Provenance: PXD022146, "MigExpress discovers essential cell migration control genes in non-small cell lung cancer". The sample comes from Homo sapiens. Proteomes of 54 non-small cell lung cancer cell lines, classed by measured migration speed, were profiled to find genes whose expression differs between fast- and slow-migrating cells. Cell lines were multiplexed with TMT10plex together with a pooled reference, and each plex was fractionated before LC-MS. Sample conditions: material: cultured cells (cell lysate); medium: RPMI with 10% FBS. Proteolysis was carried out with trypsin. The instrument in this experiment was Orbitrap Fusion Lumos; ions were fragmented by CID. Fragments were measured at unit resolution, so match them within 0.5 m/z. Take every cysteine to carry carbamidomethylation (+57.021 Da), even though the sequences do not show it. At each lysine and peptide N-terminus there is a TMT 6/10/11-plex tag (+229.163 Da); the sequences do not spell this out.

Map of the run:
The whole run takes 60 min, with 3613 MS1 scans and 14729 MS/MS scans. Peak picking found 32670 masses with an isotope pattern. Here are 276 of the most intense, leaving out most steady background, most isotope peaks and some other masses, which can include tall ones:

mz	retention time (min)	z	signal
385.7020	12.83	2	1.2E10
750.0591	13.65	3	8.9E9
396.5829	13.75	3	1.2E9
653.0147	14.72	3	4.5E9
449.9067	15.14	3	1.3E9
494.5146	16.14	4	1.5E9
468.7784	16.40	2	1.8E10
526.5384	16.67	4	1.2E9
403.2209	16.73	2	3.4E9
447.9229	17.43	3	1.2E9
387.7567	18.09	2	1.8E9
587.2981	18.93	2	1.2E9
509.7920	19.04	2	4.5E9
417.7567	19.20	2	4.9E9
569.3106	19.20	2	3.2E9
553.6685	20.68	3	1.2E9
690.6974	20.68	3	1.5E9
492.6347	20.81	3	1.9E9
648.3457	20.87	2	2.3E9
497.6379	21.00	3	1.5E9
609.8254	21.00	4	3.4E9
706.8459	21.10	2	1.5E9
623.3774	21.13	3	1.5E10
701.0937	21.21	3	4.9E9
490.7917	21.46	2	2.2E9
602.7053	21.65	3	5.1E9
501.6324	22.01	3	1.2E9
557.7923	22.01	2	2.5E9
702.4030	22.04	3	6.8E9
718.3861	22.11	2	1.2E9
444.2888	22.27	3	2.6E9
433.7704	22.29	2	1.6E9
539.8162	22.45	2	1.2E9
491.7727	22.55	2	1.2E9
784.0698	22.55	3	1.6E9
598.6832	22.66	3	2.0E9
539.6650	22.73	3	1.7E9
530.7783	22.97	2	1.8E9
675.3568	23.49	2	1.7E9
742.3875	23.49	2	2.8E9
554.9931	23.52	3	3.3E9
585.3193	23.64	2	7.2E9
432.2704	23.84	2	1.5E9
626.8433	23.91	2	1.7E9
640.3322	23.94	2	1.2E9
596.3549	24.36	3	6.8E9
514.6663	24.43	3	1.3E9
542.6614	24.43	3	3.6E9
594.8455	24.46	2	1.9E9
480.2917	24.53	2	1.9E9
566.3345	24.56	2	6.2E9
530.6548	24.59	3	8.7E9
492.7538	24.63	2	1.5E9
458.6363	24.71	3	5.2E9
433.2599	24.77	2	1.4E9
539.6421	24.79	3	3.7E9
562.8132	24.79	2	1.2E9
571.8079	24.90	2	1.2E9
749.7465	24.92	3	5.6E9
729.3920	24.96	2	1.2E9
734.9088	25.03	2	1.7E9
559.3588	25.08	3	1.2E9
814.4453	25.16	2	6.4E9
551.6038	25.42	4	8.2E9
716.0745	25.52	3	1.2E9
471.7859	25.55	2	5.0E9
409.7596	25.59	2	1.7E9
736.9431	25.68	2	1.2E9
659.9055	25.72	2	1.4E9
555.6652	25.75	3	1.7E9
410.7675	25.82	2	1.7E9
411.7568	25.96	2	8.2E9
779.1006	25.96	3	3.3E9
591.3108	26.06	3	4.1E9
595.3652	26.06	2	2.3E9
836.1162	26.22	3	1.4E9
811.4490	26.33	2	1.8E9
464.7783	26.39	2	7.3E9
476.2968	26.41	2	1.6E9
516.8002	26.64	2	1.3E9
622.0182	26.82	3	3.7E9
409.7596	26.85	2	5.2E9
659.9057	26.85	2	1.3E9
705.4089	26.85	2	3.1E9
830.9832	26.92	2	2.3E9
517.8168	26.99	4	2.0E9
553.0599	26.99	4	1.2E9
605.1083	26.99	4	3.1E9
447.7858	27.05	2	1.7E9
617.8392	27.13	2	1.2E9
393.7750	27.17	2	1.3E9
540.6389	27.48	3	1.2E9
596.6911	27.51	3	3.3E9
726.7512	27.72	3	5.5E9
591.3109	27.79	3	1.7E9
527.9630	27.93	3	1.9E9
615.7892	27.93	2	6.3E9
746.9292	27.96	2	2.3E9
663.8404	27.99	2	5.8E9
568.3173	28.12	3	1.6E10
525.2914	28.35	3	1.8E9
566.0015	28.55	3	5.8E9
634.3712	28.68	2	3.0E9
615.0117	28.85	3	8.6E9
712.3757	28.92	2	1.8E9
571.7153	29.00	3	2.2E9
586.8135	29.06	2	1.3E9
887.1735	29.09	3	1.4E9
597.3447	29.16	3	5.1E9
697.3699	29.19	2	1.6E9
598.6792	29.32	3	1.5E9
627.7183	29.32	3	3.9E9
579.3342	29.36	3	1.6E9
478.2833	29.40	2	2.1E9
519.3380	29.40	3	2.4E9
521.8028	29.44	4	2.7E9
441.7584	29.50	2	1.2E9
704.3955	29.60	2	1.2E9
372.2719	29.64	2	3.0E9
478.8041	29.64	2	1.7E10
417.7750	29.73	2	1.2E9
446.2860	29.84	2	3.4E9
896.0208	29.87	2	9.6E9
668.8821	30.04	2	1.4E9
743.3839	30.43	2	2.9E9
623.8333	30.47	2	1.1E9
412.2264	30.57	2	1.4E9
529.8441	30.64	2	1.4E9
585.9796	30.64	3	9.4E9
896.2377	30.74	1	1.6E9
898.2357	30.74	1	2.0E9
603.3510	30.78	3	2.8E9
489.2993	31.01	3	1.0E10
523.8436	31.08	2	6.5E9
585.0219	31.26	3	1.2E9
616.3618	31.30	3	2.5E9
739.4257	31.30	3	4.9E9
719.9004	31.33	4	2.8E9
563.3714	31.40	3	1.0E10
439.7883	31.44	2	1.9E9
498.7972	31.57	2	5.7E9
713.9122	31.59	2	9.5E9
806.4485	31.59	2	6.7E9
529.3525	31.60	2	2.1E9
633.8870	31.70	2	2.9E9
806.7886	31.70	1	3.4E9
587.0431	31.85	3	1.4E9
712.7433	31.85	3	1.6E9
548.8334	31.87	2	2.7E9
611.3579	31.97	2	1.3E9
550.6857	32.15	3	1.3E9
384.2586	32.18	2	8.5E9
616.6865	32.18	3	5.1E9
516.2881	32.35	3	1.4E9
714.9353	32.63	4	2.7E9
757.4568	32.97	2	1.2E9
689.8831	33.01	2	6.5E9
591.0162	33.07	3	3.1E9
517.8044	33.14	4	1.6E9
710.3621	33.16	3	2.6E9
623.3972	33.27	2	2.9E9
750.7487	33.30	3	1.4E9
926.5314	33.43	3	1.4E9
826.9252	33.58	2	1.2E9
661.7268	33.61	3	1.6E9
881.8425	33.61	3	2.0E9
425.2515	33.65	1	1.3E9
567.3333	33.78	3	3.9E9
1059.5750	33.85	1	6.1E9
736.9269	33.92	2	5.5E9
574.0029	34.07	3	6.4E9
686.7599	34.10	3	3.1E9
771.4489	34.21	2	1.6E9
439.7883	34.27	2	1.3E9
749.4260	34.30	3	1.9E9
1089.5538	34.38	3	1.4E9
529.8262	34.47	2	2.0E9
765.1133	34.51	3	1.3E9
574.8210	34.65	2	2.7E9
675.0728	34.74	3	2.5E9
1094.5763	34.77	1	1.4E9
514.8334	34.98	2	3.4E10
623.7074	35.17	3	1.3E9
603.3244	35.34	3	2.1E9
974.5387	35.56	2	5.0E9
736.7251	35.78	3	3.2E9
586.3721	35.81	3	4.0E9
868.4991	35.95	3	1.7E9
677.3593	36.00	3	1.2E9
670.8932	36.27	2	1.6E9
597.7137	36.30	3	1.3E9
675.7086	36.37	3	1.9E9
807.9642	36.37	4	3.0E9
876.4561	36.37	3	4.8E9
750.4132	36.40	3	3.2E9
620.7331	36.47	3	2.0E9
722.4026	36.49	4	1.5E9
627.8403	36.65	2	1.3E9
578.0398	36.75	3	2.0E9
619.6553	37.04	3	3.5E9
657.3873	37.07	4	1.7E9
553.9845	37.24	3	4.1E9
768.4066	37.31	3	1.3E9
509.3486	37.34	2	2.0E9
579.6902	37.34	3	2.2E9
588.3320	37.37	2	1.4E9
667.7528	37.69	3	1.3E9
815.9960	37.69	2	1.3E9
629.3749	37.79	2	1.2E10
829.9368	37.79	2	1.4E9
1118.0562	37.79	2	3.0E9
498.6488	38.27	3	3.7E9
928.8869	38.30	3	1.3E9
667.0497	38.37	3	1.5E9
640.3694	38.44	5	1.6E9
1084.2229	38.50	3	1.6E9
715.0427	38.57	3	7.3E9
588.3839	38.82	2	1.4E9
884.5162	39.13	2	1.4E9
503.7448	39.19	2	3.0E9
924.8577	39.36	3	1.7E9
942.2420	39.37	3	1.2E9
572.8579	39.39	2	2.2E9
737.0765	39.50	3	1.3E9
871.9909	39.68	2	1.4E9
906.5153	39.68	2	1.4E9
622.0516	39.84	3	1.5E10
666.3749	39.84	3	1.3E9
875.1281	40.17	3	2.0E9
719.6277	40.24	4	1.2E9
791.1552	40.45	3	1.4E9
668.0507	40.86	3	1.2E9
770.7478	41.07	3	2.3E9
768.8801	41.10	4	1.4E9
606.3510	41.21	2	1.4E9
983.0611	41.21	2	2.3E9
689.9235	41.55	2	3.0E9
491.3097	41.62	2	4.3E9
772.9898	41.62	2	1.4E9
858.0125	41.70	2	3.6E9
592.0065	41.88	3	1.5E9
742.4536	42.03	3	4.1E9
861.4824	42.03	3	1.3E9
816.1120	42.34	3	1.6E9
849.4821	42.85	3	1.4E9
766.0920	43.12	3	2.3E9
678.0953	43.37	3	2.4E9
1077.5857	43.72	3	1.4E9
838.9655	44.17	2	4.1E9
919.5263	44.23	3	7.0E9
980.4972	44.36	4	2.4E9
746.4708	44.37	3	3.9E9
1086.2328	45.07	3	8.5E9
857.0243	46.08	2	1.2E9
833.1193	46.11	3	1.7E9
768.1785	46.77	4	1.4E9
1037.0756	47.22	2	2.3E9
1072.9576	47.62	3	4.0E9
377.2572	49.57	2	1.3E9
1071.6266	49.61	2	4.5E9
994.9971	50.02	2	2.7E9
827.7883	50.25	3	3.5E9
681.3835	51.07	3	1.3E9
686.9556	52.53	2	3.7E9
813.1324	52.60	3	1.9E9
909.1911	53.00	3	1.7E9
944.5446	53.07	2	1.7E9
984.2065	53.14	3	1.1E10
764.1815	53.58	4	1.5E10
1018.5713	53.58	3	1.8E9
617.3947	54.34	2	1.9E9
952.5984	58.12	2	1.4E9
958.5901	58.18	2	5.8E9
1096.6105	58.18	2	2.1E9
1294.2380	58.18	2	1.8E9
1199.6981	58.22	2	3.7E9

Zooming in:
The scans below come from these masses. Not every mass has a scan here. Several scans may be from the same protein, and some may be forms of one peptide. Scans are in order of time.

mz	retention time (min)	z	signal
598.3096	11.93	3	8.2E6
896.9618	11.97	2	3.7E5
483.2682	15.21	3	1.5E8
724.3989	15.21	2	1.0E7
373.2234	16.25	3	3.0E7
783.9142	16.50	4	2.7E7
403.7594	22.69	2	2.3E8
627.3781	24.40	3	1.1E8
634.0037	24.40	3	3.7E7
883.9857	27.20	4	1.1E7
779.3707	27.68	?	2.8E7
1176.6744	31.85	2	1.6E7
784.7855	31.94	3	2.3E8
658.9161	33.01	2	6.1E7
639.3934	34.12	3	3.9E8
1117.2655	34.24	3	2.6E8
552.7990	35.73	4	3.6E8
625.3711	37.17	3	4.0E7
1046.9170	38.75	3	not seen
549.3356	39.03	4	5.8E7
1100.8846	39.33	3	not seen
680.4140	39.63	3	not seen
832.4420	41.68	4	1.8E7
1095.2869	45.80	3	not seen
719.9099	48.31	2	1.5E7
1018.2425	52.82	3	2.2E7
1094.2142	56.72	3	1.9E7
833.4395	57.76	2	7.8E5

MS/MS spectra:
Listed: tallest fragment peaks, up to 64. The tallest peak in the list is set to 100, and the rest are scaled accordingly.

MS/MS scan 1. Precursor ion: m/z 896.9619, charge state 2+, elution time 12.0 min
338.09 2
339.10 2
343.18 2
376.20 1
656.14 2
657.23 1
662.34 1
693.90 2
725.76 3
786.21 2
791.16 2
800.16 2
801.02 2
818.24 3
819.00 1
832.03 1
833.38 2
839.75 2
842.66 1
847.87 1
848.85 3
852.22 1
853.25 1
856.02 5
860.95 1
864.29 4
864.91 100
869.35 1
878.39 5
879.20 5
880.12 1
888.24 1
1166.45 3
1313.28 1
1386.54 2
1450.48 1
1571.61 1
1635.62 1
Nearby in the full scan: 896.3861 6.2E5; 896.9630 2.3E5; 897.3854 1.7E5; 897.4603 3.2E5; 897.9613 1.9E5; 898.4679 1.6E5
Peptide call: IHM[Oxidation]GSCAENTAK
Confidence: good
Ion assignments: 376.20 = y1+ | 662.34 = y4+ | 1166.45 = y9+ | 725.76 = y11++

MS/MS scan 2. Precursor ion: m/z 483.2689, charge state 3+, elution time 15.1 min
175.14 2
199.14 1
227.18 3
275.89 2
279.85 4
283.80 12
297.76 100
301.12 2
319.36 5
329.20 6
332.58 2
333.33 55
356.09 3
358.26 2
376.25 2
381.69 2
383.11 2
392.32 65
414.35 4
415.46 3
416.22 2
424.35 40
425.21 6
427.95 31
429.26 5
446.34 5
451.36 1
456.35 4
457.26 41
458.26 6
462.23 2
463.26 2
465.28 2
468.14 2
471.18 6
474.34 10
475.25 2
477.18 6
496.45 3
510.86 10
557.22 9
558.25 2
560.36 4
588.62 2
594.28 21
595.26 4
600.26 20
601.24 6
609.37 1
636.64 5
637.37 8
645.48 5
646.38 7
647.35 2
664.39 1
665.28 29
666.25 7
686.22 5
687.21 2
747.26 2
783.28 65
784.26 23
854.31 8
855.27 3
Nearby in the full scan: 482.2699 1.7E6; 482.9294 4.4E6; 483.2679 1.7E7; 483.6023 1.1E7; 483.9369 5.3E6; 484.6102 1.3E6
Peptide call: AGVHAPEEVGPR
Confidence: firm
Ion assignments: 175.14 = y1+ | 329.20 = y3+ | 557.22 = y5+ | 686.22 = y6+ | 783.28 = y7+ | 392.32 = y7++ | 854.31 = y8+ | 427.95 = y8++ | 457.26 = b3+ | 594.28 = b4+ | 297.76 = b4++ | 665.28 = b5+ | 333.33 = b5++ | 446.34 = b7++ | 510.86 = b8++ | 560.36 = b9++ | 429.26 = a3+ | 458.26 = b3+ M+1 | 558.25 = y5+ M+1 | 595.26 = b4+ M+1 | 666.25 = b5+ M+1 | 687.21 = y6+ M+1 | 784.26 = y7+ M+1 | 855.27 = y8+ M+1

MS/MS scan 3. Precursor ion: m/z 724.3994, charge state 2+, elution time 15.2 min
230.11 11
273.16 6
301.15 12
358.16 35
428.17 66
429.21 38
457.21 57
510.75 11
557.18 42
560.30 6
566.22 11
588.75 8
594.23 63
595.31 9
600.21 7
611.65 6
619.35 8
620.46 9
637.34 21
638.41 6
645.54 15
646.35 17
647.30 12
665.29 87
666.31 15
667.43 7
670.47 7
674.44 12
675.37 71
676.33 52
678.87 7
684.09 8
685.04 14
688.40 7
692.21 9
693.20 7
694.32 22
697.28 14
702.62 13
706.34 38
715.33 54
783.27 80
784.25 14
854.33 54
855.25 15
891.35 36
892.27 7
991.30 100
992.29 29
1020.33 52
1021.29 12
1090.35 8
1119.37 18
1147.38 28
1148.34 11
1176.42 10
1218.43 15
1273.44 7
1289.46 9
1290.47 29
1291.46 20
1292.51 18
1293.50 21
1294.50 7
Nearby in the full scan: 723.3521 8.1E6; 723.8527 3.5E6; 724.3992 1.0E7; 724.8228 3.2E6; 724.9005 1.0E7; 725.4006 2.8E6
Same neutral mass as scan 2, at another charge and at about the same time. Shared peaks include scan 2's b3+, b4+, b5+, b8++, b9++, y5+, y7+ and y8+.
Peptide call: AGVHAPEEVGPR
Confidence: firm
Ion assignments: 428.17 = y4+ | 557.18 = y5+ | 783.27 = y7+ | 854.33 = y8+ | 991.30 = y9+ | 1090.35 = y10+ | 1147.38 = y11+ | 301.15 = b1+ | 358.16 = b2+ | 457.21 = b3+ | 594.23 = b4+ | 665.29 = b5+ | 891.35 = b7+ | 1020.33 = b8+ | 510.75 = b8++ | 1119.37 = b9+ | 560.30 = b9++ | 1176.42 = b10+ | 588.75 = b10++ | 1273.44 = b11+ | 273.16 = a1+ | 566.22 = a4+ | 637.34 = a5+ or b11++ | 715.33 = precursor-H2O++ | 595.31 = b4+ M+1 | 666.31 = b5+ M+1 | 784.25 = y7+ M+1 | 855.25 = y8+ M+1 | 892.27 = b7+ M+1 | 992.29 = y9+ M+1 | 1021.29 = b8+ M+1 | 1148.34 = y11+ M+1

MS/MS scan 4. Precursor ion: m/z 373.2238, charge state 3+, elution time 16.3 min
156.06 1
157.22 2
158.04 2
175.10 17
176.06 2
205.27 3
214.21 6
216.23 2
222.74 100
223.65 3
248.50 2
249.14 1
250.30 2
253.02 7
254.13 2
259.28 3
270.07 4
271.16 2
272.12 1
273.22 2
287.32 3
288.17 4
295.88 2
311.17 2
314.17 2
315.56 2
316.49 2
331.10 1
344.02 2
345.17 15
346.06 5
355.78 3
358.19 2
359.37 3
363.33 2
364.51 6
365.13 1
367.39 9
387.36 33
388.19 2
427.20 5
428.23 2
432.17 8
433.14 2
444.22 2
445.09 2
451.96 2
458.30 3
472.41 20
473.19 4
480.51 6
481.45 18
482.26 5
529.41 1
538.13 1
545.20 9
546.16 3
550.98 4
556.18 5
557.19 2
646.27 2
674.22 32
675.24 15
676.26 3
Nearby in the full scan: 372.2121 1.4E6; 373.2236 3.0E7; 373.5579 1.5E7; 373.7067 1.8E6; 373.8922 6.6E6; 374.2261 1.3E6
Peptide call: DSIELRR
Confidence: firm
Ion assignments: 175.10 = y1+ | 444.22 = y3+ | 222.74 = y3++ | 287.32 = y4++ | 387.36 = y6++ | 345.17 = b1+ | 432.17 = b2+ | 545.20 = b3+ | 674.22 = b4+ | 472.41 = b6++ | 314.17 = y2-NH3+ | 427.20 = y3-NH3+ | 367.39 = precursor-H2O+++ | 428.23 = y3-NH3+ M+1 | 433.14 = b2+ M+1 | 546.16 = b3+ M+1 | 675.24 = b4+ M+1

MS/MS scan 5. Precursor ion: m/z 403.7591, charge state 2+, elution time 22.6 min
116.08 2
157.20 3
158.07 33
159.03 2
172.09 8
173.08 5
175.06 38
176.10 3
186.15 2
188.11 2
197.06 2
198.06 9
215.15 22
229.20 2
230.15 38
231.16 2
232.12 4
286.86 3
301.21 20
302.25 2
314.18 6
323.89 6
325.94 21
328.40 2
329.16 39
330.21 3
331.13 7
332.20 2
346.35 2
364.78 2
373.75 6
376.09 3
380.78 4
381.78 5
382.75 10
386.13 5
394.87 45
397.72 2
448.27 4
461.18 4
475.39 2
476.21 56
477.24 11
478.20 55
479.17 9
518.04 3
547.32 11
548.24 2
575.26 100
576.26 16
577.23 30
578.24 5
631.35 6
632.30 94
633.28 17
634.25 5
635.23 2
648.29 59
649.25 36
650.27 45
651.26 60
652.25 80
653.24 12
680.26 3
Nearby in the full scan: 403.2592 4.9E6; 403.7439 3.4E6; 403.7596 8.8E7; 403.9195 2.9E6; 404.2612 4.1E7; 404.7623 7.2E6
Peptide call: not identified

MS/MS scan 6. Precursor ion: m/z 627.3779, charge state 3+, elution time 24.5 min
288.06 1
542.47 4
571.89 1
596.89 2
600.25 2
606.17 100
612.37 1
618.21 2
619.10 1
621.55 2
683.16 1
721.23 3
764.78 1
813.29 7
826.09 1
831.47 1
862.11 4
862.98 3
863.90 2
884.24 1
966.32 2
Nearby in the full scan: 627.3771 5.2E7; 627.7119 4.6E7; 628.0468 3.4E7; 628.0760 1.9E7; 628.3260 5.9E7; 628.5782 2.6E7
Peptide call: M[Oxidation]TKEELNALK
Confidence: tentative
Ion assignments: 542.47 = y3-H2O+ | 621.55 = precursor-H2O+++

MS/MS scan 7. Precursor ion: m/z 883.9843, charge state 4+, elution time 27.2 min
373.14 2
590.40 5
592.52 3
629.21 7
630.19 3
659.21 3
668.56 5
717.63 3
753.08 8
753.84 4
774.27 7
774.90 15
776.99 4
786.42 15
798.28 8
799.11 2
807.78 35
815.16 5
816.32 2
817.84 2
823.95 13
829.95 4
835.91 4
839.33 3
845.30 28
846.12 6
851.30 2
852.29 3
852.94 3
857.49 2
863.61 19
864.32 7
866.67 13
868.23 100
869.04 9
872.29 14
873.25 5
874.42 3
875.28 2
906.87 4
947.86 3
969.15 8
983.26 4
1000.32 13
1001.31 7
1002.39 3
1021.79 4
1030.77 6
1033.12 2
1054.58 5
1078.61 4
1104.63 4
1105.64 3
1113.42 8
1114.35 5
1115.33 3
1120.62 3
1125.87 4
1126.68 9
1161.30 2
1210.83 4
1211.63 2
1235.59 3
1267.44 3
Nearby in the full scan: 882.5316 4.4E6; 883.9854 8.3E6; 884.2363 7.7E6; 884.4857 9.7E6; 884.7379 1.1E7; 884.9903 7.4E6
Peptide call: AGIPKEEVKEAYM[Oxidation]GNVLQGGEGQAPTR
Confidence: firm
Ion assignments: 373.14 = y3+ | 629.21 = y6+ | 815.16 = y8+ | 872.29 = y9+ | 1000.32 = y10+ | 1113.42 = y11+ | 1054.58 = b6+ | 807.78 = b16+++ | 845.30 = b17+++ | 969.15 = b21+++ | 798.28 = y8-NH3+ | 630.19 = y6+ M+1 | 799.11 = y8-NH3+ M+1 | 816.32 = y8+ M+1 | 873.25 = y9+ M+1 | 1001.31 = y10+ M+1 | 1114.35 = y11+ M+1

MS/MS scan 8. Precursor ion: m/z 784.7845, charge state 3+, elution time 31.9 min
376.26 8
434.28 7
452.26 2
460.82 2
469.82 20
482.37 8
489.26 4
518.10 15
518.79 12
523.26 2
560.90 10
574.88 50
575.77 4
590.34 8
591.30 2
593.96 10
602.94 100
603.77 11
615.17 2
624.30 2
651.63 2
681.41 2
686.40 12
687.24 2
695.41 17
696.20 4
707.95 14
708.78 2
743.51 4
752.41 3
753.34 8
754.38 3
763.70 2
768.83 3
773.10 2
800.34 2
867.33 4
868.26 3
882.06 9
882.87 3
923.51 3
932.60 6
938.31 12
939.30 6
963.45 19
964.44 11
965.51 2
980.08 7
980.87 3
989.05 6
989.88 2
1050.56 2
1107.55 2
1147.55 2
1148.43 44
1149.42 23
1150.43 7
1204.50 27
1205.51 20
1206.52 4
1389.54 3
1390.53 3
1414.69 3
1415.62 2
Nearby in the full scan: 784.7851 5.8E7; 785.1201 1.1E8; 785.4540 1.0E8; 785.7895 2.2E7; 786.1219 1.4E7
Peptide call: GHVTQDAPIPGSPLYTIK
Confidence: firm
Ion assignments: 376.26 = y1+ | 489.26 = y2+ | 590.34 = y3+ | 753.34 = y4+ | 963.45 = y6+ | 482.37 = y6++ | 1050.56 = y7+ | 1107.55 = y8+ | 1204.50 = y9+ | 602.94 = y9++ | 1414.69 = y11+ | 707.95 = y11++ | 743.51 = y12++ | 523.26 = b3+ | 624.30 = b4+ | 752.41 = b5+ | 867.33 = b6+ | 938.31 = b7+ | 469.82 = b7++ | 518.10 = b8++ | 1148.43 = b9+ | 574.88 = b9++ | 651.63 = b11++ | 1389.54 = b12+ | 695.41 = b12++ | 800.34 = b14++ | 882.06 = b15++ | 932.60 = b16++ | 989.05 = b17++ | 593.96 = y9-H2O++ | 686.40 = b12-H2O++ | 923.51 = b16-H2O++ | 980.08 = b17-H2O++ | 591.30 = y3+ M+1 | 754.38 = y4+ M+1 | 939.30 = b7+ M+1 | 964.44 = y6+ M+1 | 1149.42 = b9+ M+1 | 1205.51 = y9+ M+1 | 1390.53 = b12+ M+1 | 1415.62 = y11+ M+1

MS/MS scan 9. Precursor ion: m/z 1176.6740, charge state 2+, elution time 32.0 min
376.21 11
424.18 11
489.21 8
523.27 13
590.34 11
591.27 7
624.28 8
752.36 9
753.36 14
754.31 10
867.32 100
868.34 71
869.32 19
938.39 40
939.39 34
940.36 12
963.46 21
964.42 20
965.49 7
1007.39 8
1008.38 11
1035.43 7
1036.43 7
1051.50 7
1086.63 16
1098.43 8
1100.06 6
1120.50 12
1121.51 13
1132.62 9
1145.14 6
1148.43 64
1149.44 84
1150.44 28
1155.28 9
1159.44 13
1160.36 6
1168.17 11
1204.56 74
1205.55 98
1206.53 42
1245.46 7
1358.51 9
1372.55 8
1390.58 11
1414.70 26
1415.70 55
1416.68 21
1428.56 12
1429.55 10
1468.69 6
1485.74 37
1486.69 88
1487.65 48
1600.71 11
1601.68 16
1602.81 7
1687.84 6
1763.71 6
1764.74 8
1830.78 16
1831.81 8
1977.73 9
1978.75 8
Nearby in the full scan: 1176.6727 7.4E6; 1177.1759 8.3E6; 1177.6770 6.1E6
The same neutral mass as scan 8, in a different charge state and at about the same time. Shared peaks include that scan's b9+, y1+, y2+, y3+, y4+, y6+, y9+ and y11+.
Peptide call: GHVTQDAPIPGSPLYTIK
Confidence: firm
Ion assignments: 376.21 = y1+ | 489.21 = y2+ | 590.34 = y3+ | 753.36 = y4+ | 963.46 = y6+ | 1204.56 = y9+ | 1414.70 = y11+ | 1485.74 = y12+ | 1600.71 = y13+ | 424.18 = b2+ | 523.27 = b3+ | 624.28 = b4+ | 752.36 = b5+ | 867.32 = b6+ | 938.39 = b7+ | 1035.43 = b8+ | 1148.43 = b9+ | 1245.46 = b10+ | 1486.69 = b13+ | 1372.55 = b12-NH3+ | 1007.39 = a8+ | 1120.50 = a9+ | 868.34 = b6+ M+1 | 1487.65 = b13+ M+1

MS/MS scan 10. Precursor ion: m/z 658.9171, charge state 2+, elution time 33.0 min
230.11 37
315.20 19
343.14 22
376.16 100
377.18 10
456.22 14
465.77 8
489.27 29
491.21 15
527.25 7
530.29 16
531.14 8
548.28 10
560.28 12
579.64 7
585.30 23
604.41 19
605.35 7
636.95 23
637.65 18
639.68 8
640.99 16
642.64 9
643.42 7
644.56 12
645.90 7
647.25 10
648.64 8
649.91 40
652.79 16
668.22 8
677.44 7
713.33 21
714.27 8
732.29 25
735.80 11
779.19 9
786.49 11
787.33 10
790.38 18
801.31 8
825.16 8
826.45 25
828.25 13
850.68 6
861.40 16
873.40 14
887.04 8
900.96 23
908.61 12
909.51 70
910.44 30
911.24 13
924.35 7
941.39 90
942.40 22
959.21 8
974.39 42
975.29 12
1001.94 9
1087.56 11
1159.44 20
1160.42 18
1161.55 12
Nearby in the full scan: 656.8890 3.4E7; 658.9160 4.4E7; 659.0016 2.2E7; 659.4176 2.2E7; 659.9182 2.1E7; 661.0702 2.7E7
Peptide call: ILEQIDK
Confidence: firm
Ion assignments: 376.16 = y1+ | 491.21 = y2+ | 604.41 = y3+ | 732.29 = y4+ | 861.40 = y5+ | 974.39 = y6+ | 343.14 = b1+ | 456.22 = b2+ | 585.30 = b3+ | 713.33 = b4+ | 826.45 = b5+ | 941.39 = b6+ | 924.35 = b6-NH3+ | 315.20 = a1+ | 649.91 = precursor-H2O++ | 377.18 = y1+ M+1 | 605.35 = y3+ M+1 | 714.27 = b4+ M+1 | 942.40 = b6+ M+1 | 975.29 = y6+ M+1

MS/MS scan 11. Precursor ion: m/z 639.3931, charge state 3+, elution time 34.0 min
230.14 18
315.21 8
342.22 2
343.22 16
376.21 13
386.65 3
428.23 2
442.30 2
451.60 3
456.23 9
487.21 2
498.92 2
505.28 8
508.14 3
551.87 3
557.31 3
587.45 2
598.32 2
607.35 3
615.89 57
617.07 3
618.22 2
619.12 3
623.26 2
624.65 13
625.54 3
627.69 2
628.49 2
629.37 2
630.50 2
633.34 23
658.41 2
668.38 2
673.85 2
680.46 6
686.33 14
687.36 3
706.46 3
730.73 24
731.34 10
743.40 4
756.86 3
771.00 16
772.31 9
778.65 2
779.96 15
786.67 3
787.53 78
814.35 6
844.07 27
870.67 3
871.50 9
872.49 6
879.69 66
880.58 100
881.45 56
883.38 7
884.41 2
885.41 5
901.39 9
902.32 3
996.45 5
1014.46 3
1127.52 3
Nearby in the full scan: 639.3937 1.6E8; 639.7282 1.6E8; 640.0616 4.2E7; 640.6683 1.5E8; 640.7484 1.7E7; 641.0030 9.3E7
Peptide call: IITEGASILRQEK
Confidence: firm
Ion assignments: 376.21 = y1+ | 505.28 = y2+ | 633.34 = y3+ | 551.87 = y7++ | 587.45 = y8++ | 615.89 = y9++ | 680.46 = y10++ | 730.73 = y11++ | 787.53 = y12++ | 343.22 = b1+ | 456.23 = b2+ | 557.31 = b3+ | 686.33 = b4+ | 743.40 = b5+ | 814.35 = b6+ | 901.39 = b7+ | 1014.46 = b8+ | 1127.52 = b9+ | 706.46 = b11++ | 771.00 = b12++ | 487.21 = y2-H2O+ | 772.31 = y4-NH3+ | 668.38 = b4-H2O+ | 315.21 = a1+ | 428.23 = a2+ | 658.41 = a4+ | 687.36 = b4+ M+1 | 902.32 = b7+ M+1

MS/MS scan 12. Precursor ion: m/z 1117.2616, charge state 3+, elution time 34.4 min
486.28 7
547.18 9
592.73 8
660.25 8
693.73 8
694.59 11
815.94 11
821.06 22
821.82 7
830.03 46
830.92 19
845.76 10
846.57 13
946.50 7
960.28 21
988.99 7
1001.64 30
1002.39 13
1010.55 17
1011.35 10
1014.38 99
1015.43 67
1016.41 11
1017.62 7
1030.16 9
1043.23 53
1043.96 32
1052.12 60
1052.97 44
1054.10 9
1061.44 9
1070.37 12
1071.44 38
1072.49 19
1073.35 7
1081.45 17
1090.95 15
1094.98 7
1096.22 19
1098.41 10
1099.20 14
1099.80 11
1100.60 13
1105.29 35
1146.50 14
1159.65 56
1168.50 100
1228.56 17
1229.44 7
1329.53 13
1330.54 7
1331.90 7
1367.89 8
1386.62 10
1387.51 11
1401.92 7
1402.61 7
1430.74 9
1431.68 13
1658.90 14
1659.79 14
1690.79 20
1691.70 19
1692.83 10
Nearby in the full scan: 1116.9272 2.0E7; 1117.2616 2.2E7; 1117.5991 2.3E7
Peptide call: IVQTYHVNMAGTNPYTTITPQEINGK with an M+1 precursor
Confidence: speculative
Could also be: IVQTYHVNMAGTN[Deamidated]PYTTITPQEINGK (speculative); IVQTYHVNMAGTNPYTTITPQ[Deamidated]EINGK (speculative); IVQTYHVNMAGTNPYTTITPQEIN[Deamidated]GK (speculative)
Ion assignments (best match): 547.18 = y3+ | 660.25 = y4+ | 1014.38 = y7+ | 1228.56 = y9+ | 1329.53 = y10+ | 1430.74 = y11+ | 1690.79 = y13+ | 845.76 = y13++ | 486.28 = b6++ | 1070.37 = b7+ | 592.73 = b8++ | 1386.62 = b10+ | 693.73 = b10++ | 1658.90 = b13+ | 830.03 = b13++ | 960.28 = b15++ | 1010.55 = b16++ | 1061.44 = b17++ | 1168.50 = b19++ | 1401.92 = b23++ | 1098.41 = y8-NH3+ | 821.06 = b13-H2O++ | 1001.64 = b16-H2O++ | 1052.12 = b17-H2O++ | 1015.43 = y7+ M+1 | 1229.44 = y9+ M+1 | 1330.54 = y10+ M+1 | 1387.51 = b10+ M+1 | 1659.79 = b13+ M+1 | 1691.70 = y13+ M+1

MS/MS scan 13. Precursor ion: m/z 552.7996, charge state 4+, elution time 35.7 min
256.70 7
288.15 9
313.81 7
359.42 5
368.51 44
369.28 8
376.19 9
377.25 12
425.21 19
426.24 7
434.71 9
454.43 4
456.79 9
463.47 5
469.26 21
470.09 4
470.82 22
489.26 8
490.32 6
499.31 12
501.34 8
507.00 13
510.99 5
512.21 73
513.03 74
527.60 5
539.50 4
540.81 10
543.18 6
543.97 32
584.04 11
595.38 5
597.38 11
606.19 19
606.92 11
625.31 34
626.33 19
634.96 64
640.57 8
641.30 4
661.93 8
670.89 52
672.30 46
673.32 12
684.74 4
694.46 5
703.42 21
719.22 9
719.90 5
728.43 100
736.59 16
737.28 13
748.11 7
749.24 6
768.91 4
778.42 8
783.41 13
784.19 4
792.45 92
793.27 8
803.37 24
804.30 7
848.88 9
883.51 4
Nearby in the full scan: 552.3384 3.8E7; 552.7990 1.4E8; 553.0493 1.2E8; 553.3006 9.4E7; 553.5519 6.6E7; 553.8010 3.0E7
Peptide call: ISIEMHGTLEDQLSHLR
Confidence: firm
Ion assignments: 288.15 = y2+ | 425.21 = y3+ | 512.21 = y4+ | 256.70 = y4++ | 625.31 = y5+ | 377.25 = y6++ | 434.71 = y7++ | 634.96 = y11++ | 703.42 = y12++ | 469.26 = y12+++ | 768.91 = y13++ | 513.03 = y13+++ | 672.30 = b4+ | 803.37 = b5+ | 470.82 = b6++ | 670.89 = b10++ | 728.43 = b11++ | 792.45 = b12++ | 848.88 = b13++ | 540.81 = b8-H2O++ | 783.41 = b12-H2O++ | 499.31 = y8++ or b7++ | 597.38 = b9-H2O++ or y10-H2O++ | 606.19 = y10++ or b9++ | 426.24 = y3+ M+1 | 673.32 = b4+ M+1 | 804.30 = b5+ M+1

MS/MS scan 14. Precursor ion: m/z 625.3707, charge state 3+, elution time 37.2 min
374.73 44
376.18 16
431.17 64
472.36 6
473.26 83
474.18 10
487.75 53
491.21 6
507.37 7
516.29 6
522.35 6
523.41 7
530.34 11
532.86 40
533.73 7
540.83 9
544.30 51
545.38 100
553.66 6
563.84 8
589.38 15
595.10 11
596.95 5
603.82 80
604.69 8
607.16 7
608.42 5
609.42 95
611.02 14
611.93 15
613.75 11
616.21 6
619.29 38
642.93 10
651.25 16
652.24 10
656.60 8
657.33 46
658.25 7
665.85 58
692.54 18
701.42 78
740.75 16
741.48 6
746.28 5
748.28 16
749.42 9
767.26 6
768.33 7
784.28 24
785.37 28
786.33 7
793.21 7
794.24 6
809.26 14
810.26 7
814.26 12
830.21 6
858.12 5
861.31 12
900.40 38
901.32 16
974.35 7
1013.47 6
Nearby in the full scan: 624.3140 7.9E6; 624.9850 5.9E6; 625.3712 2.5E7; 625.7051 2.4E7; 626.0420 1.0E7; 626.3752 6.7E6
Peptide call: AYFHLLN[Deamidated]QIAPK
Confidence: firm
Ion assignments: 376.18 = y1+ | 473.26 = y2+ | 544.30 = y3+ | 657.33 = y4+ | 785.37 = y5+ | 900.40 = y6+ | 1013.47 = y7+ | 507.37 = y7++ | 563.84 = y8++ | 748.28 = b4+ | 374.73 = b4++ | 861.31 = b5+ | 431.17 = b5++ | 974.35 = b6+ | 487.75 = b6++ | 545.38 = b7++ | 609.42 = b8++ | 665.85 = b9++ | 701.42 = b10++ | 768.33 = y5-NH3+ | 619.29 = precursor-H2O+++ | 474.18 = y2+ M+1 | 658.25 = y4+ M+1 | 749.42 = b4+ M+1 | 786.33 = y5+ M+1 | 901.32 = y6+ M+1

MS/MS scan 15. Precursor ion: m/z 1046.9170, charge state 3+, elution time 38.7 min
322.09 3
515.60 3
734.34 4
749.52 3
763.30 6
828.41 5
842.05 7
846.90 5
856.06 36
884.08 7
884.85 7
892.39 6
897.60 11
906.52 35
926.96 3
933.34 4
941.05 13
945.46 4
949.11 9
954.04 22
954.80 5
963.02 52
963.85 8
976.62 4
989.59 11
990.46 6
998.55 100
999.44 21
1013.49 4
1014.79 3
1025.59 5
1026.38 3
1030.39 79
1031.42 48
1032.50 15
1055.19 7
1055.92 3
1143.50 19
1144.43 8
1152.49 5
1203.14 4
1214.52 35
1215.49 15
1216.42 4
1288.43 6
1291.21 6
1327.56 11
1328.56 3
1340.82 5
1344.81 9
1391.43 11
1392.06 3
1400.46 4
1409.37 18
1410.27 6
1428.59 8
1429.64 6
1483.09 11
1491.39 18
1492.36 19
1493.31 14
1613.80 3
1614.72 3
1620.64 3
Peptide call: QTVNRGPGLGSTQGQTIALPAQGLIEFR
Confidence: firm
Ion assignments: 322.09 = y2+ | 734.34 = y6+ | 933.34 = y8+ | 1030.39 = y9+ | 515.60 = y9++ | 1143.50 = y10+ | 1214.52 = y11+ | 1327.56 = y12+ | 1428.59 = y13+ | 1613.80 = y15+ | 1291.21 = y25++ | 1340.82 = y26++ | 1391.43 = y27++ | 828.41 = b5+ | 1152.49 = b9+ | 763.30 = b13++ | 856.06 = b15++ | 906.52 = b16++ | 963.02 = b17++ | 998.55 = b18++ | 1055.19 = b19++ | 1203.14 = b22++ | 1344.81 = b25++ | 1409.37 = b26++ | 1483.09 = b27++ | 1013.49 = y9-NH3+ | 846.90 = b15-H2O++ | 897.60 = b16-H2O++ | 954.04 = b17-H2O++ | 989.59 = b18-H2O++ | 1031.42 = y9+ M+1 | 1144.43 = y10+ M+1 | 1215.49 = y11+ M+1 | 1328.56 = y12+ M+1 | 1429.64 = y13+ M+1 | 1614.72 = y15+ M+1

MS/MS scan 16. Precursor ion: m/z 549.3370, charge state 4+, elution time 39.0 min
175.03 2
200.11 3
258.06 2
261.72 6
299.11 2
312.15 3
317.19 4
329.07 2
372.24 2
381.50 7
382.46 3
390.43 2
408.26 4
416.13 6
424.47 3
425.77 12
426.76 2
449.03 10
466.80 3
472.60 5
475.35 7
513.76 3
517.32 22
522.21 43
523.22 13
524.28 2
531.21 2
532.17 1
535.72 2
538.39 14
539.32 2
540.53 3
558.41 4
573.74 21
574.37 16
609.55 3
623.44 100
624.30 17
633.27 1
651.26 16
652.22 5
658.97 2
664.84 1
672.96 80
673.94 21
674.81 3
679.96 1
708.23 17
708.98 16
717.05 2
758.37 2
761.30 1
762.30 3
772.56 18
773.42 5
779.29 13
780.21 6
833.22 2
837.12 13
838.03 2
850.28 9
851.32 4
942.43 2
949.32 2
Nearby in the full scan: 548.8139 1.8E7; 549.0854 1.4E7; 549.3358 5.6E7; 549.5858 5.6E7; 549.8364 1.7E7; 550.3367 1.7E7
Peptide call: FKILDAVVAQEPLHR
Confidence: firm
Ion assignments: 175.03 = y1+ | 312.15 = y2+ | 522.21 = y4+ | 261.72 = y4++ | 651.26 = y5+ | 779.29 = y6+ | 850.28 = y7+ | 425.77 = y7++ | 475.35 = y8++ | 538.39 = b5++ | 573.74 = b6++ | 623.44 = b7++ | 672.96 = b8++ | 708.23 = b9++ | 772.56 = b10++ | 837.12 = b11++ | 762.30 = y6-NH3+ | 523.22 = y4+ M+1 | 652.22 = y5+ M+1 | 780.21 = y6+ M+1 | 851.32 = y7+ M+1

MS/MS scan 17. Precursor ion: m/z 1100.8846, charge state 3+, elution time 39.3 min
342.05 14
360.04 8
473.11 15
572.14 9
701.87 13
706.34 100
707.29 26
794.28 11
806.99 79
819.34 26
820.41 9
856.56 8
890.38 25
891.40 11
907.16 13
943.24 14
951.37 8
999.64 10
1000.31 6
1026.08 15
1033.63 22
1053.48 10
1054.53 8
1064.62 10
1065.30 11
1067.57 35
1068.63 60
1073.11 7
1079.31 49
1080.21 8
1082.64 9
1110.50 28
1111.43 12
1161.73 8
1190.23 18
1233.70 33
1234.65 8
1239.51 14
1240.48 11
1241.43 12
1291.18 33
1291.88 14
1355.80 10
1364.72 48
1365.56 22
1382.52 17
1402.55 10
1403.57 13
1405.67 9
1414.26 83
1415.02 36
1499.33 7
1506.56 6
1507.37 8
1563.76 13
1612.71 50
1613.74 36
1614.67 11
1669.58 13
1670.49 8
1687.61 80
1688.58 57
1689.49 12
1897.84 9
Peptide call: EISFDTM[Dioxidation]QQELQIGADDVEAFVIDAVR
Confidence: speculative
Could also be: DNSNLYMVMEYVPGGEMFSHLRRIGR (speculative)
The fragments do not clearly separate these candidates.
Ion assignments (best match): 819.34 = y7+ | 890.38 = y8+ | 1233.70 = y11+ | 1190.23 = y21++ | 706.34 = b4+ | 856.56 = b12++ | 1241.43 = b20++ | 1364.72 = b22++ | 1563.76 = b26++ | 1355.80 = b22-H2O++ | 707.29 = b4+ M+1 | 820.41 = y7+ M+1 | 891.40 = y8+ M+1 | 1234.65 = y11+ M+1

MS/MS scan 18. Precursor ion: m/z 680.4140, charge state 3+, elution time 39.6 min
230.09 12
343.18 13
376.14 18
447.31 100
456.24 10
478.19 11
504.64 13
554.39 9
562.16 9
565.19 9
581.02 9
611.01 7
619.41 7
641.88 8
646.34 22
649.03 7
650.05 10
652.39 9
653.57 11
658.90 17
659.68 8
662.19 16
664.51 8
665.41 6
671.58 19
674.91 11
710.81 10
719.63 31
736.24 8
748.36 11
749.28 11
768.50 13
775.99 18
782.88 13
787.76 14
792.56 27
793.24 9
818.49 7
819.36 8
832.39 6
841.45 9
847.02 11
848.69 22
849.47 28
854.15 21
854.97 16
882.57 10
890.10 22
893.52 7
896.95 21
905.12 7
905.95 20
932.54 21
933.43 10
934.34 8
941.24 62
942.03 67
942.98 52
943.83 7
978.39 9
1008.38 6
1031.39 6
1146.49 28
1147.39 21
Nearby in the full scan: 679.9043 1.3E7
Peptide call: LLYEALVDCKK
Confidence: firm
Ion assignments: 376.14 = y1+ | 893.52 = y3+ | 447.31 = y3++ | 1008.38 = y4+ | 554.39 = y5++ | 611.01 = y6++ | 646.34 = y7++ | 710.81 = y8++ | 792.56 = y9++ | 343.18 = b1+ | 456.24 = b2+ | 619.41 = b3+ | 748.36 = b4+ | 819.36 = b5+ | 932.54 = b6+ | 1031.39 = b7+ | 1146.49 = b8+ | 832.39 = b10++ | 933.43 = b6+ M+1 | 1147.39 = b8+ M+1

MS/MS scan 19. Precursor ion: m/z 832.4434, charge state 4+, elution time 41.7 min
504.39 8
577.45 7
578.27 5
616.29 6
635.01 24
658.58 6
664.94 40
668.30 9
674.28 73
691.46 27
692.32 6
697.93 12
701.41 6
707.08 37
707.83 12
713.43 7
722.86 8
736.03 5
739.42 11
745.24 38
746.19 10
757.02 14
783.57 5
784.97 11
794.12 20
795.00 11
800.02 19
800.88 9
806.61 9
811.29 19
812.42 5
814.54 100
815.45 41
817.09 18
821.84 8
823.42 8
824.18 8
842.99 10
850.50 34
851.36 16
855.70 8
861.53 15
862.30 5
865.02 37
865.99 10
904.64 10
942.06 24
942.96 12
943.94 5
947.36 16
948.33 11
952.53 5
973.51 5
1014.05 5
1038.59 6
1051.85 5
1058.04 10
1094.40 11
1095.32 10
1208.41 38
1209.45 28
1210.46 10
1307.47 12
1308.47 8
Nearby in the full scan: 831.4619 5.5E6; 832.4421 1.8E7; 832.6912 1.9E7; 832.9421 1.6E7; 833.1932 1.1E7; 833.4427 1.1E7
Peptide call: GKSYLFNIMDTPGHVNFSDEVTAGLR
Confidence: firm
Ion assignments: 745.24 = y7+ | 947.36 = y9+ | 1094.40 = y10+ | 1208.41 = y11+ | 1307.47 = y12+ | 722.86 = y13++ | 800.02 = y15++ | 850.50 = y16++ | 973.51 = y18++ | 504.39 = b5++ | 635.01 = b7++ | 691.46 = b8++ | 757.02 = b9++ | 814.54 = b10++ | 865.02 = b11++ | 942.06 = b13++ | 674.28 = b14+++ | 707.08 = b15+++ | 794.12 = b17+++ | 861.53 = b19+++ | 904.64 = b20+++ or b12-H2O++ | 746.19 = y7+ M+1 | 948.33 = y9+ M+1 | 1209.45 = y11+ M+1 | 1308.47 = y12+ M+1

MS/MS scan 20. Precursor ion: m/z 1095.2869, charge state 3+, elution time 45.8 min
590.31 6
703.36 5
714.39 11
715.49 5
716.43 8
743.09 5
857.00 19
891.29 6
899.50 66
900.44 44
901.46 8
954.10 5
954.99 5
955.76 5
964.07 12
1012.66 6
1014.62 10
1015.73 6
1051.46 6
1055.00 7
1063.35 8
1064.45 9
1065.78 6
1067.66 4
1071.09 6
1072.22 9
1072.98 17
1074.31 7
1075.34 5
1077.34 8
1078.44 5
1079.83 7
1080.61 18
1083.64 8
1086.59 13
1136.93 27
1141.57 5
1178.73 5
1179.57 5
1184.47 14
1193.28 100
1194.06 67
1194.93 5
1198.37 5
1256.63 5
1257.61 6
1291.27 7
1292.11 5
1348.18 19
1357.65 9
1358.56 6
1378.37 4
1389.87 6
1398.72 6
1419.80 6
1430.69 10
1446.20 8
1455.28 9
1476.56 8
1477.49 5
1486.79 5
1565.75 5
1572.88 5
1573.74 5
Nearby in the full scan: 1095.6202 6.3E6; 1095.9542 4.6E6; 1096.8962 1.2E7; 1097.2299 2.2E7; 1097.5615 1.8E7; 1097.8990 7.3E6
Peptide call: NHAVLTANFSVTNLSQTDEIPVLTLK
Confidence: good
Ion assignments: 590.31 = y3+ | 703.36 = y4+ | 899.50 = y6+ | 1012.66 = y7+ | 1357.65 = y10+ | 1572.88 = y12+ | 964.07 = b16++ | 1014.62 = b17++ | 1072.22 = b18++ | 1136.93 = b19++ | 1193.28 = b20++ | 1291.27 = b22++ | 1348.18 = b23++ | 1455.28 = b25++ | 1184.47 = b20-H2O++ or b20-NH3++ | 900.44 = y6+ M+1 | 1358.56 = y10+ M+1 | 1573.74 = y12+ M+1

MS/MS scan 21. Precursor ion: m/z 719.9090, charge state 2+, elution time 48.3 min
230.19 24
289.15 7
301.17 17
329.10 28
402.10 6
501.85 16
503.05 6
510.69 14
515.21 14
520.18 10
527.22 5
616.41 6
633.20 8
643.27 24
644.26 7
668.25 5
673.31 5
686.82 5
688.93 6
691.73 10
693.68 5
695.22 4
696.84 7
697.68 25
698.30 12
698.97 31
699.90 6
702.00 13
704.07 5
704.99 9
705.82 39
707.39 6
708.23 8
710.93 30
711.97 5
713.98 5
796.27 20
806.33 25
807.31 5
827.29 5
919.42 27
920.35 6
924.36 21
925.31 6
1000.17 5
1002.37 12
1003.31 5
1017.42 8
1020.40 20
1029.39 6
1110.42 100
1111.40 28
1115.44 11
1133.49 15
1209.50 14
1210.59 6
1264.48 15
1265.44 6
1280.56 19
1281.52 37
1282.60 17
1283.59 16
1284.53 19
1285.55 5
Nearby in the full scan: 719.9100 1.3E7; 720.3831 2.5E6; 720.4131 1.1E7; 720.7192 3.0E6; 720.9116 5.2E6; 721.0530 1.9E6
Peptide call: VWQYITLMR
Confidence: firm
Ion assignments: 520.18 = y4+ | 633.20 = y5+ | 796.27 = y6+ | 924.36 = y7+ | 1110.42 = y8+ | 329.10 = b1+ | 515.21 = b2+ | 643.27 = b3+ | 806.33 = b4+ | 919.42 = b5+ | 1020.40 = b6+ | 1133.49 = b7+ | 1264.48 = b8+ | 289.15 = y2-NH3+ | 402.10 = y3-NH3+ | 1002.37 = b6-H2O+ | 1115.44 = b7-H2O+ | 301.17 = a1+ | 710.93 = precursor-H2O++ | 644.26 = b3+ M+1 | 807.31 = b4+ M+1 | 920.35 = b5+ M+1 | 925.31 = y7+ M+1 | 1003.31 = b6-H2O+ M+1 | 1111.40 = y8+ M+1 | 1265.44 = b8+ M+1

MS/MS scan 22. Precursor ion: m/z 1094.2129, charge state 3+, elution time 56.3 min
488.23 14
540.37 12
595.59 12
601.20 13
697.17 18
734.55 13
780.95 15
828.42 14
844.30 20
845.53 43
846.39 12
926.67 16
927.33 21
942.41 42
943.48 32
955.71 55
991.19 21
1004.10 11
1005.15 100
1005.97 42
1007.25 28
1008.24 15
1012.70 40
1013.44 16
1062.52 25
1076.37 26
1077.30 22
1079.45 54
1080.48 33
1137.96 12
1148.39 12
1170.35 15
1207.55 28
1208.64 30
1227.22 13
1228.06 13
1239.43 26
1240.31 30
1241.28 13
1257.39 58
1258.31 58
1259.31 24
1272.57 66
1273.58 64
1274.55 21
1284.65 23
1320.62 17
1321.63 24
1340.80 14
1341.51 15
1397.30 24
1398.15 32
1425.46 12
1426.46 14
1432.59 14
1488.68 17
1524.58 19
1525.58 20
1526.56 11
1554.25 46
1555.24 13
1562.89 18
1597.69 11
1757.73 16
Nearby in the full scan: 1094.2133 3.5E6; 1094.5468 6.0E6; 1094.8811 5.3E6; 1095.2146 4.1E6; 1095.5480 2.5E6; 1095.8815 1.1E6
Peptide call: GCSYFYSYPAVCEFLQHNNLLSILR
Confidence: firm
Ion assignments: 488.23 = y4+ | 601.20 = y5+ | 828.42 = y7+ | 942.41 = y8+ | 1079.45 = y9+ | 540.37 = y9++ | 1207.55 = y10+ | 1320.62 = y11+ | 734.55 = y12++ | 1012.70 = y17++ | 1137.96 = y19++ | 697.17 = b4+ | 844.30 = b5+ | 1007.25 = b6+ | 1257.39 = b8+ | 1425.46 = b10+ | 1524.58 = b11+ | 1170.35 = b17++ | 1227.22 = b18++ | 1340.80 = b20++ | 1397.30 = b21++ | 1554.25 = b24++ | 1062.52 = y9-NH3+ | 1076.37 = b7-H2O+ | 1239.43 = b8-H2O+ | 943.48 = y8+ M+1 | 1008.24 = b6+ M+1 | 1077.30 = b7-H2O+ M+1 | 1080.48 = y9+ M+1 | 1258.31 = b8+ M+1 | 1525.58 = b11+ M+1

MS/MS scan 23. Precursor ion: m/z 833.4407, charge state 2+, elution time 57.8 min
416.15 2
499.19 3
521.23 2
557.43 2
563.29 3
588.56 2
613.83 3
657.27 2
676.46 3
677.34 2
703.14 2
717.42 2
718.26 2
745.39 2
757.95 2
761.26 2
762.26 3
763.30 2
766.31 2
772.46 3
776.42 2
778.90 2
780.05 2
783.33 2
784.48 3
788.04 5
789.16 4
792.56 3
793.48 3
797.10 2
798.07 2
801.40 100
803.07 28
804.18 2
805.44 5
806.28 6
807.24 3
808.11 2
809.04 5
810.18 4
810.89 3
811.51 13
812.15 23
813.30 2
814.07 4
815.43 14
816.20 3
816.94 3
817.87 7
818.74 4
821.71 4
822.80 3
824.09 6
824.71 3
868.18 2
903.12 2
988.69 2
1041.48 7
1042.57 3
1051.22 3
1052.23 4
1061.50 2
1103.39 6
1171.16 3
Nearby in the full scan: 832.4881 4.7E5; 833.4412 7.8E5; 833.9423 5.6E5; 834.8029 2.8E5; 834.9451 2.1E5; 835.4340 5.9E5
Peptide call: WIQSIMDM[Oxidation]LQR
Confidence: good
Ion assignments: 563.29 = y4+ | 1103.39 = b7+

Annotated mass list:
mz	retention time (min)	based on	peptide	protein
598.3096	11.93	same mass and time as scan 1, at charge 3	IHM[Oxidation]GSCAENTAK	ACAT1
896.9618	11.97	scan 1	IHM[Oxidation]GSCAENTAK	ACAT1
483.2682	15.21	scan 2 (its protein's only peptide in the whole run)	AGVHAPEEVGPR	VMA22 (rests on one peptide)
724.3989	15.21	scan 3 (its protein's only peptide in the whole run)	AGVHAPEEVGPR	VMA22 (rests on one peptide)
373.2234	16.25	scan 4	DSIELRR	HECTD3
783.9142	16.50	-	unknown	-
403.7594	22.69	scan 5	unknown	-
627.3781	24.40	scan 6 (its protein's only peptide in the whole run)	M[Oxidation]TKEELNALK (uncertain)	LRRFIP1, if the peptide is right (rests on one peptide)
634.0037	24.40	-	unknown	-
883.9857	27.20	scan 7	AGIPKEEVKEAYM[Oxidation]GNVLQGGEGQAPTR	ACAT1
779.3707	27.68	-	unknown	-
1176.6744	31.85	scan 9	GHVTQDAPIPGSPLYTIK	EFTUD2
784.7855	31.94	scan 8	GHVTQDAPIPGSPLYTIK	EFTUD2
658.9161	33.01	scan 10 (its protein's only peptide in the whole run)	ILEQIDK	SPAG5 (rests on one peptide)
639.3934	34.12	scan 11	IITEGASILRQEK	PPP3CA
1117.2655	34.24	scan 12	IVQTYHVNMAGTNPYTTITPQEINGK with an M+1 precursor (only a guess)	ACTN1, if the peptide is right
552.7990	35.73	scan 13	ISIEMHGTLEDQLSHLR	ACTN1
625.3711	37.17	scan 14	AYFHLLN[Deamidated]QIAPK	PLS3 (or a close relative)
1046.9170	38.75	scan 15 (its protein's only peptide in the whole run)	QTVNRGPGLGSTQGQTIALPAQGLIEFR	PURA (rests on one peptide)
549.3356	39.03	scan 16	FKILDAVVAQEPLHR	EFTUD2
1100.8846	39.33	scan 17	EISFDTM[Dioxidation]QQELQIGADDVEAFVIDAVR (only a guess)	EIF3M, if the peptide is right
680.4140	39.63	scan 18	LLYEALVDCKK	EIF3M
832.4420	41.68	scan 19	GKSYLFNIMDTPGHVNFSDEVTAGLR	EFTUD2
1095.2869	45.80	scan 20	NHAVLTANFSVTNLSQTDEIPVLTLK	NBN
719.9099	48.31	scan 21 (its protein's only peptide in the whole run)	VWQYITLMR	GNL2 (rests on one peptide)
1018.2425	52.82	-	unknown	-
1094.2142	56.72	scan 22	GCSYFYSYPAVCEFLQHNNLLSILR	PPP3CA
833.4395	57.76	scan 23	WIQSIMDM[Oxidation]LQR	NBN

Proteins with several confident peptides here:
- Scans 1 and 7: 2 peptides of Acetyl-CoA acetyltransferase, mitochondrial (ACAT1, P24752). These scans cover residues 79-105 and 191-202 of its 427 residues.
- Scans 8, 9, 16 and 19: 3 peptides of 116 kDa U5 small nuclear ribonucleoprotein component (EFTUD2, Q15029). These scans cover residues 195-220, 789-803 and 855-872 of its 972 residues.
- Scans 11 and 22: 2 peptides of Protein phosphatase 3 catalytic subunit alpha (PPP3CA, Q08209). These scans cover residues 64-76 and 255-279 of its 521 residues.
- Scans 20 and 23: 2 peptides of Nibrin (NBN, O60934). These scans cover residues 44-69 and 289-299 of its 754 residues.